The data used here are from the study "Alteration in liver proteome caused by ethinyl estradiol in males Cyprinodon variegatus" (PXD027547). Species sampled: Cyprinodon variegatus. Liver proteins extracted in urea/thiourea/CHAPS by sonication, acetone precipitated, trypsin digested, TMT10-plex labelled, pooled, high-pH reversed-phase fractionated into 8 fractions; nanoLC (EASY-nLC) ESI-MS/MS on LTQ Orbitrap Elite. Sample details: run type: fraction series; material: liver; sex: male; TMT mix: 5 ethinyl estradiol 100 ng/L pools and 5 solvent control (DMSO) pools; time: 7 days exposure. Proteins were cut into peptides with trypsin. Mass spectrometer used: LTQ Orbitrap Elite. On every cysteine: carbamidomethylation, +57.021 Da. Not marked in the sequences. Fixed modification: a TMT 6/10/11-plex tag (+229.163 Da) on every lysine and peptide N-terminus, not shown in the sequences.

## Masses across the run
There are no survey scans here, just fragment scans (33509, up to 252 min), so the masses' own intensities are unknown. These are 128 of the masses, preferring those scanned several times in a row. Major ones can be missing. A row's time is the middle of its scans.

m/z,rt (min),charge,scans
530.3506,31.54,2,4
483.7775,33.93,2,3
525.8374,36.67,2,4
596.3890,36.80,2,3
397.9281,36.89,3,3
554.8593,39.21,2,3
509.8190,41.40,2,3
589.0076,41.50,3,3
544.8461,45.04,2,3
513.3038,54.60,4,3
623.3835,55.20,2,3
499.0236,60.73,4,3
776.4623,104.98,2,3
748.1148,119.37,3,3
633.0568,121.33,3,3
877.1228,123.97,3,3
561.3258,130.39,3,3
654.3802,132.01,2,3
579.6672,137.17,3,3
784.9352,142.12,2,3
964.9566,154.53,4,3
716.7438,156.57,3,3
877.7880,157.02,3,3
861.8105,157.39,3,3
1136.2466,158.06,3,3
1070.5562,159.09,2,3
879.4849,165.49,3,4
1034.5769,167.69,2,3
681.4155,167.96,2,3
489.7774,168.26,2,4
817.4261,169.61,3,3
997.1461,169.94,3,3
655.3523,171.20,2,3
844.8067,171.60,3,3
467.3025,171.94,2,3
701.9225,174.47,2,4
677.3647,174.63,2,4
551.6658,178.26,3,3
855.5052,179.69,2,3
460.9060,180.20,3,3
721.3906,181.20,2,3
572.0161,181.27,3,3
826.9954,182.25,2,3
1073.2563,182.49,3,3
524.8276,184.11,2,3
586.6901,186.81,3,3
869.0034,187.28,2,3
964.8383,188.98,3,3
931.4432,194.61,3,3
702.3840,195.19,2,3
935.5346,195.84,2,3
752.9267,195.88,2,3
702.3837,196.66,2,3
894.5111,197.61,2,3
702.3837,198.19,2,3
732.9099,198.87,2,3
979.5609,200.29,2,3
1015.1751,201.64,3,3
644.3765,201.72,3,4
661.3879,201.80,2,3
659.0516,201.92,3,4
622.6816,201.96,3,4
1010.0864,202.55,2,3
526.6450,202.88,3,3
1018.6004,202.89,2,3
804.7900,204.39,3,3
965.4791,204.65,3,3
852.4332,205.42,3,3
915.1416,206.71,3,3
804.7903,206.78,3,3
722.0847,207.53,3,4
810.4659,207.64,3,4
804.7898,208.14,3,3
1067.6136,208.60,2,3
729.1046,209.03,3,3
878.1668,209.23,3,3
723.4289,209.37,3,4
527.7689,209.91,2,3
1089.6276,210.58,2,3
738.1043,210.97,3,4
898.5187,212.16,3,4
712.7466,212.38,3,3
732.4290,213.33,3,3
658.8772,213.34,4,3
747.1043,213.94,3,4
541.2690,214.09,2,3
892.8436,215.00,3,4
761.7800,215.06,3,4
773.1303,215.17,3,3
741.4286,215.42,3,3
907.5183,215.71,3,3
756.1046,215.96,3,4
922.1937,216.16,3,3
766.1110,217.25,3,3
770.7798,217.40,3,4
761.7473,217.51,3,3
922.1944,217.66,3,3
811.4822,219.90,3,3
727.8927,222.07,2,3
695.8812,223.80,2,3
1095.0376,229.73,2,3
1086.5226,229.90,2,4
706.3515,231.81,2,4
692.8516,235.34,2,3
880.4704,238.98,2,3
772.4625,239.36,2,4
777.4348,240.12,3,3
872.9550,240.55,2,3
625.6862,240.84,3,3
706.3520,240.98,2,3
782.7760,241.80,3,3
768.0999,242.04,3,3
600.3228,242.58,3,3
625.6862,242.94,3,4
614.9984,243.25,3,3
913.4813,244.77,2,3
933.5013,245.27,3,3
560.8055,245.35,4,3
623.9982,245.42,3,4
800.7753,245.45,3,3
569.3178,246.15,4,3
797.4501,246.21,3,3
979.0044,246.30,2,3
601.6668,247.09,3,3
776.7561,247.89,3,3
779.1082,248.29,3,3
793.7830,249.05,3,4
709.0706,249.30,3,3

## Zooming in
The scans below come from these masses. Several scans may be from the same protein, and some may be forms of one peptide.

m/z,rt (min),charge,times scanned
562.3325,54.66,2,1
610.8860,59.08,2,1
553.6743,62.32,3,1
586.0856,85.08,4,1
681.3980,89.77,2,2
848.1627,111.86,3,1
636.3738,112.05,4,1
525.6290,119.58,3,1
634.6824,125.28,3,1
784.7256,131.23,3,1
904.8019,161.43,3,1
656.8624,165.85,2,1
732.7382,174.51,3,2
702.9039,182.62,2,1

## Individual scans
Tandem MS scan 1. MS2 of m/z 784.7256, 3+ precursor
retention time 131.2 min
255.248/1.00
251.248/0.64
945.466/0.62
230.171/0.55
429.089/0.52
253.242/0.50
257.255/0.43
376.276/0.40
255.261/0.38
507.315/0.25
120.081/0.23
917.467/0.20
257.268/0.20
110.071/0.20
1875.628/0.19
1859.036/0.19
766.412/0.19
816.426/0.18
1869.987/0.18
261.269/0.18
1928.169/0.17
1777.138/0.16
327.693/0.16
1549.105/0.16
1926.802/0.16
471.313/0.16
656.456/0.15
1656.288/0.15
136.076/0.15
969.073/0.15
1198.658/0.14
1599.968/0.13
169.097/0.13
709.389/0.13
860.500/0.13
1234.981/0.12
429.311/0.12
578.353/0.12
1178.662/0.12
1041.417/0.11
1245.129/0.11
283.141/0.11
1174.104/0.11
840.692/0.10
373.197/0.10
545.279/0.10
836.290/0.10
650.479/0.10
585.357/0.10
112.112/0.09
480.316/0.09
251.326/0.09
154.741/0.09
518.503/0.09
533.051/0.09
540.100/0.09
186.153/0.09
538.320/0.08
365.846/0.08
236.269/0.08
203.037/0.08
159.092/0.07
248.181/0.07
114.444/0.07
Matches:
#1 LQNCAELPANMDGMAMK | 0.99
Explained peaks:
| m/z | ion |
|---|---|
| 945.466 | b6 |
| 230.171 | tag ion |
| 376.276 | y1 |
| 507.315 | y2 |
| 917.467 | a6 |
| 766.412 | y5 |
| 816.426 | b5 |
| 471.313 | b2 |
| 709.389 | y4 |
| 578.353 | y3 |
| 585.357 | b3 |

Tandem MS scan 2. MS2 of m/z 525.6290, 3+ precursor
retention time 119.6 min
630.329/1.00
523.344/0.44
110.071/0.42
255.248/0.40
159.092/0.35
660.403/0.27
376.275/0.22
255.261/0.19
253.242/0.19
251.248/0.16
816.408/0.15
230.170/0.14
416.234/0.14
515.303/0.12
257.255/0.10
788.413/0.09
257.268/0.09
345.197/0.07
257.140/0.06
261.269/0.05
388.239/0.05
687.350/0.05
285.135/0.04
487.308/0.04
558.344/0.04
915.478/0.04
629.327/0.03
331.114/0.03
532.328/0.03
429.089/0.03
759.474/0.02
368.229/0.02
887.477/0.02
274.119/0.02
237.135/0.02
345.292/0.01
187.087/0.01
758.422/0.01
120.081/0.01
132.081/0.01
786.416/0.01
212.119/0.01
Matches:
#1 DAVDWVHFK | 0.99
Explained peaks:
| m/z | ion |
|---|---|
| 630.329 | b4 |
| 523.344 | y2 |
| 110.071 | Imm-H |
| 159.092 | Imm-W |
| 660.403 | y3 |
| 376.275 | y1 |
| 816.408 | b5 |
| 230.170 | tag ion |
| 416.234 | b2 |
| 515.303 | b3 |
| 788.413 | a5 |
| 345.197 | b1 |
| 257.140 | int(HF-28) |
| 388.239 | a2 |
| 285.135 | int(HF) |
| 487.308 | a3 |
| 915.478 | b6 |
| 759.474 | y4 |
| 887.477 | a6 |
| 237.135 | int(VH) |
| 120.081 | Imm-F |

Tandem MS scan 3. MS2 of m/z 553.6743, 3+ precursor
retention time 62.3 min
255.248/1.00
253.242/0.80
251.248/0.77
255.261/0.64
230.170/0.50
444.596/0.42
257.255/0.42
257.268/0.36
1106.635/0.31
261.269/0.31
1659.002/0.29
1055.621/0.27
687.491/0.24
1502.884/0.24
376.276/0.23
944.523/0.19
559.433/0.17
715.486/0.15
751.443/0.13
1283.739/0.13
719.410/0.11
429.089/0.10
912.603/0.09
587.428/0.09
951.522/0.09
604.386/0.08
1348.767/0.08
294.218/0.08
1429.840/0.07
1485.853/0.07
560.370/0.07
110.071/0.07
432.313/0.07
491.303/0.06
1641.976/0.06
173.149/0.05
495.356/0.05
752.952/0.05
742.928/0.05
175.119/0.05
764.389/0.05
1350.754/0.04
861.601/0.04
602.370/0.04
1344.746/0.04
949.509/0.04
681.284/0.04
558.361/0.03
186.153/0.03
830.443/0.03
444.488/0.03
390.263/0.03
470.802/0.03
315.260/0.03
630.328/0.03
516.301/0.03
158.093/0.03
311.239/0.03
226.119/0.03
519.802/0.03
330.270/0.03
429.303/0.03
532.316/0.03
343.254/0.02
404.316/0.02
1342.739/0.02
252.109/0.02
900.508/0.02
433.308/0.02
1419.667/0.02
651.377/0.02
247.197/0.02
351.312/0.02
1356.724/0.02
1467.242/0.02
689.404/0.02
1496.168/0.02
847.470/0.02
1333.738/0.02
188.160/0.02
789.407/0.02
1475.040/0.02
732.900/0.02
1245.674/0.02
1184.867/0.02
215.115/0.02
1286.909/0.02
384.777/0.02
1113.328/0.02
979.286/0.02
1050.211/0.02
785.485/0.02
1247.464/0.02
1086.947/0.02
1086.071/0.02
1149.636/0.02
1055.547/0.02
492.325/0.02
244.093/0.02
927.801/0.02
Matches:
#1 KQPQDLDK | 0.99
Explained peaks:
| m/z | ion |
|---|---|
| 230.170 | tag ion |
| 1659.002 | prec |
| 1055.621 | b5 |
| 687.491 | a2 |
| 376.276 | y1 |
| 944.523 | y6 |
| 559.433 | a1 |
| 715.486 | b2 |
| 1283.739 | b7 |
| 719.410 | y4 |
| 587.428 | b1 |
| 604.386 | y3 |
| 294.218 | b1(2+) |
| 491.303 | y2 |
| 830.443 | y5-17 |
| 470.802 | b4(2+) |
| 519.802 | b5-17(2+) |
| 847.470 | y5 |
| 1055.547 | y7-17 |

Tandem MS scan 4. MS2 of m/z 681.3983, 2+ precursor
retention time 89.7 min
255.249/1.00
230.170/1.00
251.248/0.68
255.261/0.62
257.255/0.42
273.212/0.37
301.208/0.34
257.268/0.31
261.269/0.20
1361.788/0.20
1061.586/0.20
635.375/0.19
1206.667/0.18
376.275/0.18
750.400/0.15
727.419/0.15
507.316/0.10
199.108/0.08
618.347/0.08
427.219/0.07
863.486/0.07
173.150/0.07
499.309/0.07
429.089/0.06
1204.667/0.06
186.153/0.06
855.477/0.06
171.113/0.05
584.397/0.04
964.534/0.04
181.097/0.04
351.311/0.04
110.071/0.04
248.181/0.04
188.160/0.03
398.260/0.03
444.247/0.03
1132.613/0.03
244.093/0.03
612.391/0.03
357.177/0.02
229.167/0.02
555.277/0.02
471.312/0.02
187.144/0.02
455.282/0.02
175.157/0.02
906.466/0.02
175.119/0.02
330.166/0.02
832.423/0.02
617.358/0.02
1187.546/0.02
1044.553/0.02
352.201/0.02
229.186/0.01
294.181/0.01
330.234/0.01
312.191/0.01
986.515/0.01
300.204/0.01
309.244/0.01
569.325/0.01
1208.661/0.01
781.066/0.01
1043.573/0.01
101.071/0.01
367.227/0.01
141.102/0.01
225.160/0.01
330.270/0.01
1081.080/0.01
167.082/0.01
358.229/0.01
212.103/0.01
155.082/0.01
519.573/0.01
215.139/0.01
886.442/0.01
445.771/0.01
Matches:
#1 APTIDQMK | 0.99
Explained peaks:
| m/z | ion |
|---|---|
| 230.170 | tag ion |
| 273.212 | a1 |
| 301.208 | b1 |
| 1361.788 | prec |
| 1061.586 | y7 |
| 635.375 | y3 |
| 376.275 | y1 |
| 750.400 | y4 |
| 727.419 | b5 |
| 507.316 | y2 |
| 618.347 | y3-17 |
| 427.219 | int(PTID) |
| 863.486 | y5 |
| 499.309 | b3 |
| 855.477 | b6 |
| 584.397 | a4 |
| 964.534 | y6 |
| 398.260 | b2 |
| 612.391 | b4 |
| 357.177 | int(IDQ) |
| 555.277 | int(PTIDQ) |
| 471.312 | a3 |
| 330.166 | int(TID) |
| 1044.553 | y7-17 |
| 294.181 | int(PTI-18) |
| 312.191 | int(PTI) |
| 986.515 | b7 |
| 1043.573 | y7-18 |
| 101.071 | Imm-Q |

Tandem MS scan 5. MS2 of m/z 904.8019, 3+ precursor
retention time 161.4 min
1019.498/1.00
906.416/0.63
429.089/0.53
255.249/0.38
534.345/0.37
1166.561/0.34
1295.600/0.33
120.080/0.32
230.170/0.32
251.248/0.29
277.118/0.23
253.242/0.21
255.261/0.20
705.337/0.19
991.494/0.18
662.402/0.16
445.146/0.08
Matches:
#1 WSSDGSGLFEIAEASGVQQGTK | 0.90
Explained peaks:
| m/z | ion |
|---|---|
| 1019.498 | b8 |
| 906.416 | b7 |
| 534.345 | y3 |
| 1166.561 | b9 |
| 1295.600 | b10 |
| 120.080 | Imm-F |
| 230.170 | tag ion |
| 277.118 | int(FE) |
| 705.337 | b4 |
| 662.402 | y4 |

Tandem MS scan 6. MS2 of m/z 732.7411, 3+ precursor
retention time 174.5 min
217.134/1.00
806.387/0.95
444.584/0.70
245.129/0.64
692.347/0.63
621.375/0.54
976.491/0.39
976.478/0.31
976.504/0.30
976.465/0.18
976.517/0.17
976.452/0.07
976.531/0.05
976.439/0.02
Matches:
#1 EFADNLGIPFLESSAK | 0.90
Explained peaks:
| m/z | ion |
|---|---|
| 217.134 | int(PF-28) |
| 806.387 | b5 |
| 245.129 | int(PF) |
| 692.347 | b4 |
| 621.375 | y4 |
| 976.491 | b7 |

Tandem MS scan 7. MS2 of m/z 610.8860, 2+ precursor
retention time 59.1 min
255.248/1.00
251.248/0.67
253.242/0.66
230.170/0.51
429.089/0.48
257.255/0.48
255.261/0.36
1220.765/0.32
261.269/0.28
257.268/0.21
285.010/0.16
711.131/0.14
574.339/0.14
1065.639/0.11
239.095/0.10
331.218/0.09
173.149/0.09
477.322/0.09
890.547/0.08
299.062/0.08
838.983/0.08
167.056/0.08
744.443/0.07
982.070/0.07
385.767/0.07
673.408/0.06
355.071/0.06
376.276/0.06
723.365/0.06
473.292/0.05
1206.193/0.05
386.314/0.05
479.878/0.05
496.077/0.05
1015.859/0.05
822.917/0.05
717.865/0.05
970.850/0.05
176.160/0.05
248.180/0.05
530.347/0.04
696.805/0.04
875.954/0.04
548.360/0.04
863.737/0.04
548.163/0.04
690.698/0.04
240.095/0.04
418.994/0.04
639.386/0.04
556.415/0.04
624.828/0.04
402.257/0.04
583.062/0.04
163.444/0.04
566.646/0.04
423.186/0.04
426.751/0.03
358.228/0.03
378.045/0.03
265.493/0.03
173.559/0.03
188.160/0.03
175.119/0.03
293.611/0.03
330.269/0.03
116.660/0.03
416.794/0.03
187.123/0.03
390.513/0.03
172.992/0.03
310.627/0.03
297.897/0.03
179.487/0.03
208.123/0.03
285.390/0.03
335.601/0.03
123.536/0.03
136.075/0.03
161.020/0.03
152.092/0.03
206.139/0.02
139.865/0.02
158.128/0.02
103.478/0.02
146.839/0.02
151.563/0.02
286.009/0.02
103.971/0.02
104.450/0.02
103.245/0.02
Matches:
#1 TAATVATK | 0.85
Explained peaks:
| m/z | ion |
|---|---|
| 230.170 | tag ion |
| 1220.765 | prec |
| 574.339 | b4 |
| 331.218 | b1 |
| 477.322 | y2 |
| 890.547 | y7 |
| 744.443 | b6 |
| 673.408 | b5 |
| 376.276 | y1 |
| 473.292 | b3 |
| 530.347 | y3-18 |
| 548.360 | y3 |
| 402.257 | b2 |

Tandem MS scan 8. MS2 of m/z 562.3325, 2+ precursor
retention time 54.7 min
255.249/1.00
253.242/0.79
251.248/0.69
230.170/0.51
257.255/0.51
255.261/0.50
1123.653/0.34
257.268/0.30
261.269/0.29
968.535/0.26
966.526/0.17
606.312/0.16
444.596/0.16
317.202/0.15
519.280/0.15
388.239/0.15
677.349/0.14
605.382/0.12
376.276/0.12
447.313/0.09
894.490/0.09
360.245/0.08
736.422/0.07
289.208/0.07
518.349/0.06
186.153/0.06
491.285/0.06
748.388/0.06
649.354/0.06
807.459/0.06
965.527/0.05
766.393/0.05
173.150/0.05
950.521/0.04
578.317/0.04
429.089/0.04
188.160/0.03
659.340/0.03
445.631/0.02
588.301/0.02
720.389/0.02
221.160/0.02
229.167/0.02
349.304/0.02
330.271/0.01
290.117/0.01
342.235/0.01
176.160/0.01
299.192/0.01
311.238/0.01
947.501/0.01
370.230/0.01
Matches:
#1 SMASAAK | 0.65
#2 MSASAAK | 0.10
Explained peaks (best match):
| m/z | ion |
|---|---|
| 230.170 | tag ion |
| 1123.653 | prec |
| 606.312 | b4 |
| 317.202 | b1 |
| 519.280 | b3 |
| 677.349 | b5 |
| 605.382 | y4 |
| 376.276 | y1 |
| 447.313 | y2 |
| 289.208 | a1 |
| 518.349 | y3 |
| 491.285 | a3 |
| 748.388 | b6 |
| 649.354 | a5 |
| 807.459 | y6 |
| 578.317 | a4 |
| 659.340 | b5-18 |
| 588.301 | b4-18 |
| 720.389 | a6 |

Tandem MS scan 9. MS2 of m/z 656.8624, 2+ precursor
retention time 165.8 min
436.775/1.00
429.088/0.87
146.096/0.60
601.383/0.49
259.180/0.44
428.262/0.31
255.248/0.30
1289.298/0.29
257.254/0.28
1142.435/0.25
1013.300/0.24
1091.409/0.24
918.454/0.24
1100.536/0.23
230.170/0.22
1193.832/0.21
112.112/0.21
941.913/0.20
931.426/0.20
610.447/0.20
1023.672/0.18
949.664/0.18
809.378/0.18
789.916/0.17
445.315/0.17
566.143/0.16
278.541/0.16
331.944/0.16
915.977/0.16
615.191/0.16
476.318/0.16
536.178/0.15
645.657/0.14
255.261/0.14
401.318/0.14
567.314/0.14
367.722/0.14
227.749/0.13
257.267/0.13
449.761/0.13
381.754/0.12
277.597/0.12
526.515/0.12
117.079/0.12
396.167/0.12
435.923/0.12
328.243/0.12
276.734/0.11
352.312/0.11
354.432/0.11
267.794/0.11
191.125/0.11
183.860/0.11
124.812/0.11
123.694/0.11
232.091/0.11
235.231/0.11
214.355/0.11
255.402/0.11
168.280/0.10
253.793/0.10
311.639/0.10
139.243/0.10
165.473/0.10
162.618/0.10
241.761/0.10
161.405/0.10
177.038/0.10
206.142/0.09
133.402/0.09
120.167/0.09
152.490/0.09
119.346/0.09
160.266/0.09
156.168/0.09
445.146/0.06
Matches: unknown

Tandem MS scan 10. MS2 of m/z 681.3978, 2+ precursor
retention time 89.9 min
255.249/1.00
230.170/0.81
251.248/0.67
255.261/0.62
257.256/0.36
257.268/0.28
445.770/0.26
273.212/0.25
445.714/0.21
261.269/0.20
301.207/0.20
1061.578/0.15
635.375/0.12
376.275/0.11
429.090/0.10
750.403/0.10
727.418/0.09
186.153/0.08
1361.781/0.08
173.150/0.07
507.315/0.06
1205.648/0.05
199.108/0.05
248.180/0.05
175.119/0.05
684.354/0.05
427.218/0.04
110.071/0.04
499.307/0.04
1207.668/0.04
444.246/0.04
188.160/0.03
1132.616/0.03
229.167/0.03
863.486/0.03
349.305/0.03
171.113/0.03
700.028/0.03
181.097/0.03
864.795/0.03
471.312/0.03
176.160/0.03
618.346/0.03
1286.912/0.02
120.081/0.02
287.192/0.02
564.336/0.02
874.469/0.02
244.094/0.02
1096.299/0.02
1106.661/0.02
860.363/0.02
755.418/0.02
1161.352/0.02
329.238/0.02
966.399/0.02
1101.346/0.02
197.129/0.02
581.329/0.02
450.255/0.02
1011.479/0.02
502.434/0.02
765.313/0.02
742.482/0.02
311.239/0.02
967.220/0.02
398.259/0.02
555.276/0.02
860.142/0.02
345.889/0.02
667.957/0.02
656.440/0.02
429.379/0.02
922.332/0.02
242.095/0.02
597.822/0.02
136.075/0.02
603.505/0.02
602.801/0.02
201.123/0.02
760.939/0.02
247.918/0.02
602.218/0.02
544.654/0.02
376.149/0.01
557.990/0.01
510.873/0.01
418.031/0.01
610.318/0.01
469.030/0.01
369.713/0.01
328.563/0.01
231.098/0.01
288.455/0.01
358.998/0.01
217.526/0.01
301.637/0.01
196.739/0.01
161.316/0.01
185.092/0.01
The same precursor as scan 4 and at about the same time. The peaks in common include that scan's b3, b5, y1, y2, y3, y4, y5 and y7.
Matches:
#1 APTIDQMK | 0.99
Explained peaks:
| m/z | ion |
|---|---|
| 230.170 | tag ion |
| 273.212 | a1 |
| 301.207 | b1 |
| 1061.578 | y7 |
| 635.375 | y3 |
| 376.275 | y1 |
| 750.403 | y4 |
| 727.418 | b5 |
| 1361.781 | prec |
| 507.315 | y2 |
| 499.307 | b3 |
| 863.486 | y5 |
| 471.312 | a3 |
| 618.346 | y3-17 |
| 398.259 | b2 |

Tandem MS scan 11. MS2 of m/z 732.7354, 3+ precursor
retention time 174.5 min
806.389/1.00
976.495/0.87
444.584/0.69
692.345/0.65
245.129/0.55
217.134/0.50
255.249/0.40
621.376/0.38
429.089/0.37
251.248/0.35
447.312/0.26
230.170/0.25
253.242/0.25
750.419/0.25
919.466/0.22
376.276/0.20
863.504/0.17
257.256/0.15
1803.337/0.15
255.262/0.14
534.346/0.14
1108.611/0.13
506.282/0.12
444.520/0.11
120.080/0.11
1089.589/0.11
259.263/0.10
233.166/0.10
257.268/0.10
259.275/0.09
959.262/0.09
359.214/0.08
Same precursor as scan 6 and at about the same time. The peaks in common include that scan's b4, b5, b7 and y4.
Matches:
#1 EFADNLGIPFLESSAK | 0.99
Explained peaks:
| m/z | ion |
|---|---|
| 806.389 | b5 |
| 976.495 | b7 |
| 692.345 | b4 |
| 245.129 | int(PF) |
| 217.134 | int(PF-28) |
| 621.376 | y4 |
| 447.312 | y2 |
| 230.170 | tag ion |
| 750.419 | y5 |
| 919.466 | b6 |
| 376.276 | y1 |
| 863.504 | y6 |
| 534.346 | y3 |
| 506.282 | b2 |
| 120.080 | Imm-F |
| 1089.589 | b8 |
| 359.214 | b1 |

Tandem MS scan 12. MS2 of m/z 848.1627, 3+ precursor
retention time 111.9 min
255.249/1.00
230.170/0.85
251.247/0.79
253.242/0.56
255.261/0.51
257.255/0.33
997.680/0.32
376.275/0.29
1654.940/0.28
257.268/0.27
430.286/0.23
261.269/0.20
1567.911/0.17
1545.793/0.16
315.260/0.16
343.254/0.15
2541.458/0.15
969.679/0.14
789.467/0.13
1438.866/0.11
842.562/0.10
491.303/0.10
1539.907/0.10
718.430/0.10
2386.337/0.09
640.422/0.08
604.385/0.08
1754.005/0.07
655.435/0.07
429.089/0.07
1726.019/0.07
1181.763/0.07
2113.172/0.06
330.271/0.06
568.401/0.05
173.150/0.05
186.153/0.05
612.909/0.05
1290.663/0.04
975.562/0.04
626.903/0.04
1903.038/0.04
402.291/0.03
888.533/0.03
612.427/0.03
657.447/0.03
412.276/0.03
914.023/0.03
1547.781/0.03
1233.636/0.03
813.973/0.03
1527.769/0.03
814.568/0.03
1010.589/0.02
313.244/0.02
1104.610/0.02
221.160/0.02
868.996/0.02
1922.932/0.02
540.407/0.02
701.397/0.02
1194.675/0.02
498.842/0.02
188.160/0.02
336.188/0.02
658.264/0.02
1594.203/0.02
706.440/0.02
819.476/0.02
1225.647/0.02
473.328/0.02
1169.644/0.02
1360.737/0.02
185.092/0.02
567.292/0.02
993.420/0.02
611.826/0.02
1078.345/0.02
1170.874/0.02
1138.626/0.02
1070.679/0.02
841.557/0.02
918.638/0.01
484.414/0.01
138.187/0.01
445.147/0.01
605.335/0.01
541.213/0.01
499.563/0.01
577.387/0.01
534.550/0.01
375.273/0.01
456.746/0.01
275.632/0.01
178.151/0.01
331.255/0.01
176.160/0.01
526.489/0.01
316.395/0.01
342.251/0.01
Matches:
#1 LSPLKPSAGEESVANLDK | 0.99
Explained peaks:
| m/z | ion |
|---|---|
| 230.170 | tag ion |
| 997.680 | b5 |
| 376.275 | y1 |
| 1654.940 | b12 |
| 430.286 | b2 |
| 1567.911 | b11 |
| 1545.793 | y13 |
| 315.260 | a1 |
| 343.254 | b1 |
| 969.679 | a5 |
| 789.467 | y5 |
| 1438.866 | b10 |
| 491.303 | y2 |
| 1539.907 | a11 |
| 718.430 | y4 |
| 640.422 | b4 |
| 604.385 | y3 |
| 1754.005 | b13 |
| 655.435 | int(SPLK) |
| 1726.019 | a13 |
| 1181.763 | b7 |
| 2113.172 | y16 |
| 568.401 | int(PLK) |
| 1290.663 | y10 |
| 975.562 | y7 |
| 626.903 | b8(2+) |
| 1903.038 | y14 |
| 402.291 | a2 |
| 888.533 | y6 |
| 612.427 | a4 |
| 412.276 | b2-18 |
| 1527.769 | y13-18 |
| 1104.610 | y8 |
| 868.996 | b13-17(2+) |
| 701.397 | y4-17 |

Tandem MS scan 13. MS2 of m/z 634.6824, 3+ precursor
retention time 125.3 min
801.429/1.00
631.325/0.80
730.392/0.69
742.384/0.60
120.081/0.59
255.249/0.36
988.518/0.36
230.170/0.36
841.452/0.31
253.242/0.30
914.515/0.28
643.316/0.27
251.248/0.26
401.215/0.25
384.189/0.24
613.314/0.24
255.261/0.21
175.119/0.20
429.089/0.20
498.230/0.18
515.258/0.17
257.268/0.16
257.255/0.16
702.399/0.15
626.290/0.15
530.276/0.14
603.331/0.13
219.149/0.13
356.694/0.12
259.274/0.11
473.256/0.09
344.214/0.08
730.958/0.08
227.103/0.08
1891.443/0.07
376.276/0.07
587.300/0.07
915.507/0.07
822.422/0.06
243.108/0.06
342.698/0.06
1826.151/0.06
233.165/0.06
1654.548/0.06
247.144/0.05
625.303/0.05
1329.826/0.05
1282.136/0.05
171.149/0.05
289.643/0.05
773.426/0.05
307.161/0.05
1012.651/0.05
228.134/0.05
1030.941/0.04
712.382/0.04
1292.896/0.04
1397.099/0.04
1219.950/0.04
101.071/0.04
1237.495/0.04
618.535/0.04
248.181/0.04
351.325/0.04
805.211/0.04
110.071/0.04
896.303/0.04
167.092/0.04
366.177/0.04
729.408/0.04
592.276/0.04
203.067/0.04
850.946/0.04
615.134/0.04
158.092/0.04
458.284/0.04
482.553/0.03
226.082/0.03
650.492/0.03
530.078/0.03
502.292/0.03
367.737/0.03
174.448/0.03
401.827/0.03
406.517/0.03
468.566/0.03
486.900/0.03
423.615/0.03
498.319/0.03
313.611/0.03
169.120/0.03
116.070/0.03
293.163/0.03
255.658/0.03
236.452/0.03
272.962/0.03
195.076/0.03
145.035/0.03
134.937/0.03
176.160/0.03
Matches:
#1 NEGTVALFVVQNPER | 0.99
Explained peaks:
| m/z | ion |
|---|---|
| 801.429 | b6 |
| 631.325 | b4 |
| 730.392 | b5 |
| 742.384 | y6 |
| 120.081 | Imm-F |
| 988.518 | y8 |
| 230.170 | tag ion |
| 841.452 | y7 |
| 914.515 | b7 |
| 643.316 | y5 |
| 401.215 | y3 |
| 384.189 | y3-17 |
| 613.314 | b4-18 |
| 175.119 | y1 |
| 498.230 | y4-17 |
| 515.258 | y4 |
| 702.399 | a5 |
| 626.290 | y5-17 |
| 530.276 | b3 |
| 603.331 | a4 |
| 219.149 | int(FV-28) |
| 473.256 | b2 |
| 344.214 | b1 |
| 227.103 | int(PE) |
| 243.108 | int(QN) |
| 247.144 | int(FV) |
| 625.303 | y5-18 |
| 228.134 | int(VQ) |
| 712.382 | b5-18 |
| 101.071 | Imm-Q |
| 158.092 | y1-17 |

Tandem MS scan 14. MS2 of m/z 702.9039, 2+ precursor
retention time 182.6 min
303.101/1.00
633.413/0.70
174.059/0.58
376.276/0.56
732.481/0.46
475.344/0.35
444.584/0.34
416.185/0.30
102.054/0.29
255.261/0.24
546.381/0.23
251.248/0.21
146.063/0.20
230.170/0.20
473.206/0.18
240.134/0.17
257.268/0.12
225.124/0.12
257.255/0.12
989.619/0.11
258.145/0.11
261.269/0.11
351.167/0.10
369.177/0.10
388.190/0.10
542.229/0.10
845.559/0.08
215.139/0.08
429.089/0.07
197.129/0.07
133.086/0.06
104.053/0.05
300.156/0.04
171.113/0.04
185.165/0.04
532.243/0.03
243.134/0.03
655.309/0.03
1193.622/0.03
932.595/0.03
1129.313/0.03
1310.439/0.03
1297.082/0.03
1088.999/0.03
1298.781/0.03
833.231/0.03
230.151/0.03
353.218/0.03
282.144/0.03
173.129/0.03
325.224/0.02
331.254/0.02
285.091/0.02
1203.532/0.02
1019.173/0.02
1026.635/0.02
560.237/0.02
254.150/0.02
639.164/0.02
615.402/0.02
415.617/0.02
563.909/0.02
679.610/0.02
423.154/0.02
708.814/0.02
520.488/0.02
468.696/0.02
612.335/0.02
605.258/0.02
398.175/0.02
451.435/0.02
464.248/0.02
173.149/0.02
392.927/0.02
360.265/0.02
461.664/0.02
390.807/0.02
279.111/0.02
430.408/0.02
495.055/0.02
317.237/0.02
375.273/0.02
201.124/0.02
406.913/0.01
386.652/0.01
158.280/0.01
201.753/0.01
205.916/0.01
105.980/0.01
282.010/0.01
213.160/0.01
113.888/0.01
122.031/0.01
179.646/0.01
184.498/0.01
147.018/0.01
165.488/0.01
Matches: no reliable match

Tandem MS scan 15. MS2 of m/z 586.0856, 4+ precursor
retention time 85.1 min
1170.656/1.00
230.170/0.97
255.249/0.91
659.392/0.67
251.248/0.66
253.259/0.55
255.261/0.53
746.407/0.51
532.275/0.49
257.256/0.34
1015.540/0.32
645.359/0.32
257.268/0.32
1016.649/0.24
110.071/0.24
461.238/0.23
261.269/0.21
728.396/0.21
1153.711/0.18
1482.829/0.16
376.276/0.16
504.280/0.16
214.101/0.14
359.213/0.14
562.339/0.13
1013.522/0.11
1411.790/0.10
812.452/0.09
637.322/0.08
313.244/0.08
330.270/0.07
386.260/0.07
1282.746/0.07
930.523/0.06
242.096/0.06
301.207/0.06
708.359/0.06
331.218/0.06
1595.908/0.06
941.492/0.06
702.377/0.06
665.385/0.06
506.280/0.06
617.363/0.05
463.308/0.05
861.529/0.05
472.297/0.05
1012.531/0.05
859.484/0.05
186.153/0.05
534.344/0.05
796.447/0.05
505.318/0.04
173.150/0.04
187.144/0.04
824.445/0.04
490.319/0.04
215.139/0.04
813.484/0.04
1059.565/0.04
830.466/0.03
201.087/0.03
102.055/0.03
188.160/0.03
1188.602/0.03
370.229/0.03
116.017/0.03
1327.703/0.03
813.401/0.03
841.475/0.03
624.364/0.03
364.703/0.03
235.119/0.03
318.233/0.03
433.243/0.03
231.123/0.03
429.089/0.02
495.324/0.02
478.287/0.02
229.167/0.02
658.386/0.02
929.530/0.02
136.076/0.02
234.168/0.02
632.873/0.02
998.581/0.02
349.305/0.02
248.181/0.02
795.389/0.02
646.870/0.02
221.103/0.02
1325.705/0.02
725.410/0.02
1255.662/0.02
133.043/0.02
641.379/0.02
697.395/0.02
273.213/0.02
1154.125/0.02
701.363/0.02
Matches:
#1 ACALTIAEEHKPGEK | 0.99
Explained peaks:
| m/z | ion |
|---|---|
| 230.170 | tag ion |
| 659.392 | y4 |
| 746.407 | b5 |
| 532.275 | b3 |
| 645.359 | b4 |
| 1016.649 | y5 |
| 110.071 | Imm-H |
| 461.238 | b2 |
| 728.396 | b5-18 |
| 1153.711 | y6 |
| 1482.829 | y9 |
| 376.276 | y1 |
| 504.280 | a3 |
| 562.339 | y3 |
| 1411.790 | y8 |
| 1282.746 | y7 |
| 930.523 | b7 |
| 301.207 | b1 |
| 1595.908 | y10 |
| 617.363 | a4 |
| 859.484 | b6 |
| 505.318 | y2 |
| 1059.565 | b8 |
| 102.055 | Imm-E |
| 1188.602 | b9 |
| 841.475 | b6-18 |
| 624.364 | int(EHK) |
| 433.243 | a2 |
| 632.873 | y7-18(2+) |
| 133.043 | Imm-C(cam) |
| 641.379 | y4-18 |
| 697.395 | y8-18(2+) |
| 273.213 | a1 |

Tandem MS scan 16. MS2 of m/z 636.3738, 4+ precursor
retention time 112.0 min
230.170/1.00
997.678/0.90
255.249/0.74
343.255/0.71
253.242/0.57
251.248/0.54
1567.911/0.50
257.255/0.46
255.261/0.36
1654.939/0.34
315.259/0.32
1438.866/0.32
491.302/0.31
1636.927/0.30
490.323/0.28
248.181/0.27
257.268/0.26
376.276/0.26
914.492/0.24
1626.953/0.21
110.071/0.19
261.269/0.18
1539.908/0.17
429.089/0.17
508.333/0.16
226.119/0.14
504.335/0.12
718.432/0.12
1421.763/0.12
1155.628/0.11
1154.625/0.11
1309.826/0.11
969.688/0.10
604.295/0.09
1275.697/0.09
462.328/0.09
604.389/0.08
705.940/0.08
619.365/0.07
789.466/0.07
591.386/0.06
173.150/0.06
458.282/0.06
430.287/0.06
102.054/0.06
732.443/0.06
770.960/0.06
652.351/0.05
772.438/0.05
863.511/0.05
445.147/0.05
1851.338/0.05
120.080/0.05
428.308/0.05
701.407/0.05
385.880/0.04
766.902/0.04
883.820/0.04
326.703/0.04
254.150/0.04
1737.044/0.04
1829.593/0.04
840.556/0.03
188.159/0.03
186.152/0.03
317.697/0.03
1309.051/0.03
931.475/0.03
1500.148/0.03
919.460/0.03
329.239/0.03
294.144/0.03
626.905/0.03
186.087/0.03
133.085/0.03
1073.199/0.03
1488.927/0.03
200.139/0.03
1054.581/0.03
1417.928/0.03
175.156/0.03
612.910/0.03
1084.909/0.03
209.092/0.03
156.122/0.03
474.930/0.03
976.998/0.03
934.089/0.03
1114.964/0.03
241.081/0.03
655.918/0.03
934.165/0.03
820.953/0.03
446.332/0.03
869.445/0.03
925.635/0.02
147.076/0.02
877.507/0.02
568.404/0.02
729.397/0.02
The same neutral mass as scan 12, at another charge and at about the same time. Shared peaks include scan 12's b10, b11, b12, y1, y2, y3, y4 and y5.
Matches:
#1 LSPLKPSAGEESVANLDK | 0.99
Explained peaks:
| m/z | ion |
|---|---|
| 230.170 | tag ion |
| 997.678 | b5 |
| 343.255 | b1 |
| 1567.911 | b11 |
| 1654.939 | b12 |
| 315.259 | a1 |
| 1438.866 | b10 |
| 491.302 | y2 |
| 1636.927 | b12-18 |
| 376.276 | y1 |
| 1626.953 | a12 |
| 1539.908 | a11 |
| 718.432 | y4 |
| 1309.826 | b9 |
| 969.688 | a5 |
| 604.389 | y3 |
| 789.466 | y5 |
| 591.386 | b7(2+) |
| 430.287 | b2 |
| 102.054 | Imm-E |
| 772.438 | y5-17 |
| 701.407 | y4-17 |
| 626.905 | b8(2+) |
| 877.507 | b13(2+) |
| 568.404 | int(PLK) |

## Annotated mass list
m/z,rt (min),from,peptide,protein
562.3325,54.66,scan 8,SMASAAK (uncertain),-
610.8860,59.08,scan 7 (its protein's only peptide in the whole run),TAATVATK,"NAD(P)H oxidoreductase RTN4IP1, mitochondrial (A0A3Q2CK26) (rests on one peptide)"
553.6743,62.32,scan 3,KQPQDLDK,Selenoprotein J (A0A3Q2CHN5)
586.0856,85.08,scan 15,ACALTIAEEHKPGEK,"Succinate dehydrogenase [ubiquinone] flavoprotein subunit, mitochondrial (A0A3Q2DQ87)"
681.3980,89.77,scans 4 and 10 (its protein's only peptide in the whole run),APTIDQMK,mitogen-activated protein kinase (A0A3Q2D9I5) (rests on one peptide)
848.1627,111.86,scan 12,LSPLKPSAGEESVANLDK,"Succinate dehydrogenase [ubiquinone] flavoprotein subunit, mitochondrial (A0A3Q2DQ87)"
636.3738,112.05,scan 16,LSPLKPSAGEESVANLDK,"Succinate dehydrogenase [ubiquinone] flavoprotein subunit, mitochondrial (A0A3Q2DQ87)"
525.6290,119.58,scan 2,DAVDWVHFK,"5'-nucleotidase, cytosolic IIa (A0A3Q2DH82)"
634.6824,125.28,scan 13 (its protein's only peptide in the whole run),NEGTVALFVVQNPER,HAAO (rests on one peptide)
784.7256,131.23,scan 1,LQNCAELPANMDGMAMK,"5'-nucleotidase, cytosolic IIa (A0A3Q2DH82)"
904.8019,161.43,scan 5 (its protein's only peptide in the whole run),WSSDGSGLFEIAEASGVQQGTK,"Heat shock protein 75 kDa, mitochondrial (A0A3Q2FGD8) (rests on one peptide)"
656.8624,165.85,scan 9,unknown,-
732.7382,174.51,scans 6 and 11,EFADNLGIPFLESSAK,"RAB1A, member RAS oncogene family a (A0A3Q2EJ42)"
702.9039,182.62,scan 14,unknown,-

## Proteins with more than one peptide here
- Scans 1 and 2: 2 peptides of 5'-nucleotidase, cytosolic IIa (A0A3Q2DH82). These scans cover residues 9-25 and 214-222 of its 529 residues.
- Scans 12, 15 and 16: 2 peptides of Succinate dehydrogenase [ubiquinone] flavoprotein subunit, mitochondrial (A0A3Q2DQ87). These scans cover residues 465-497 of its 663 residues.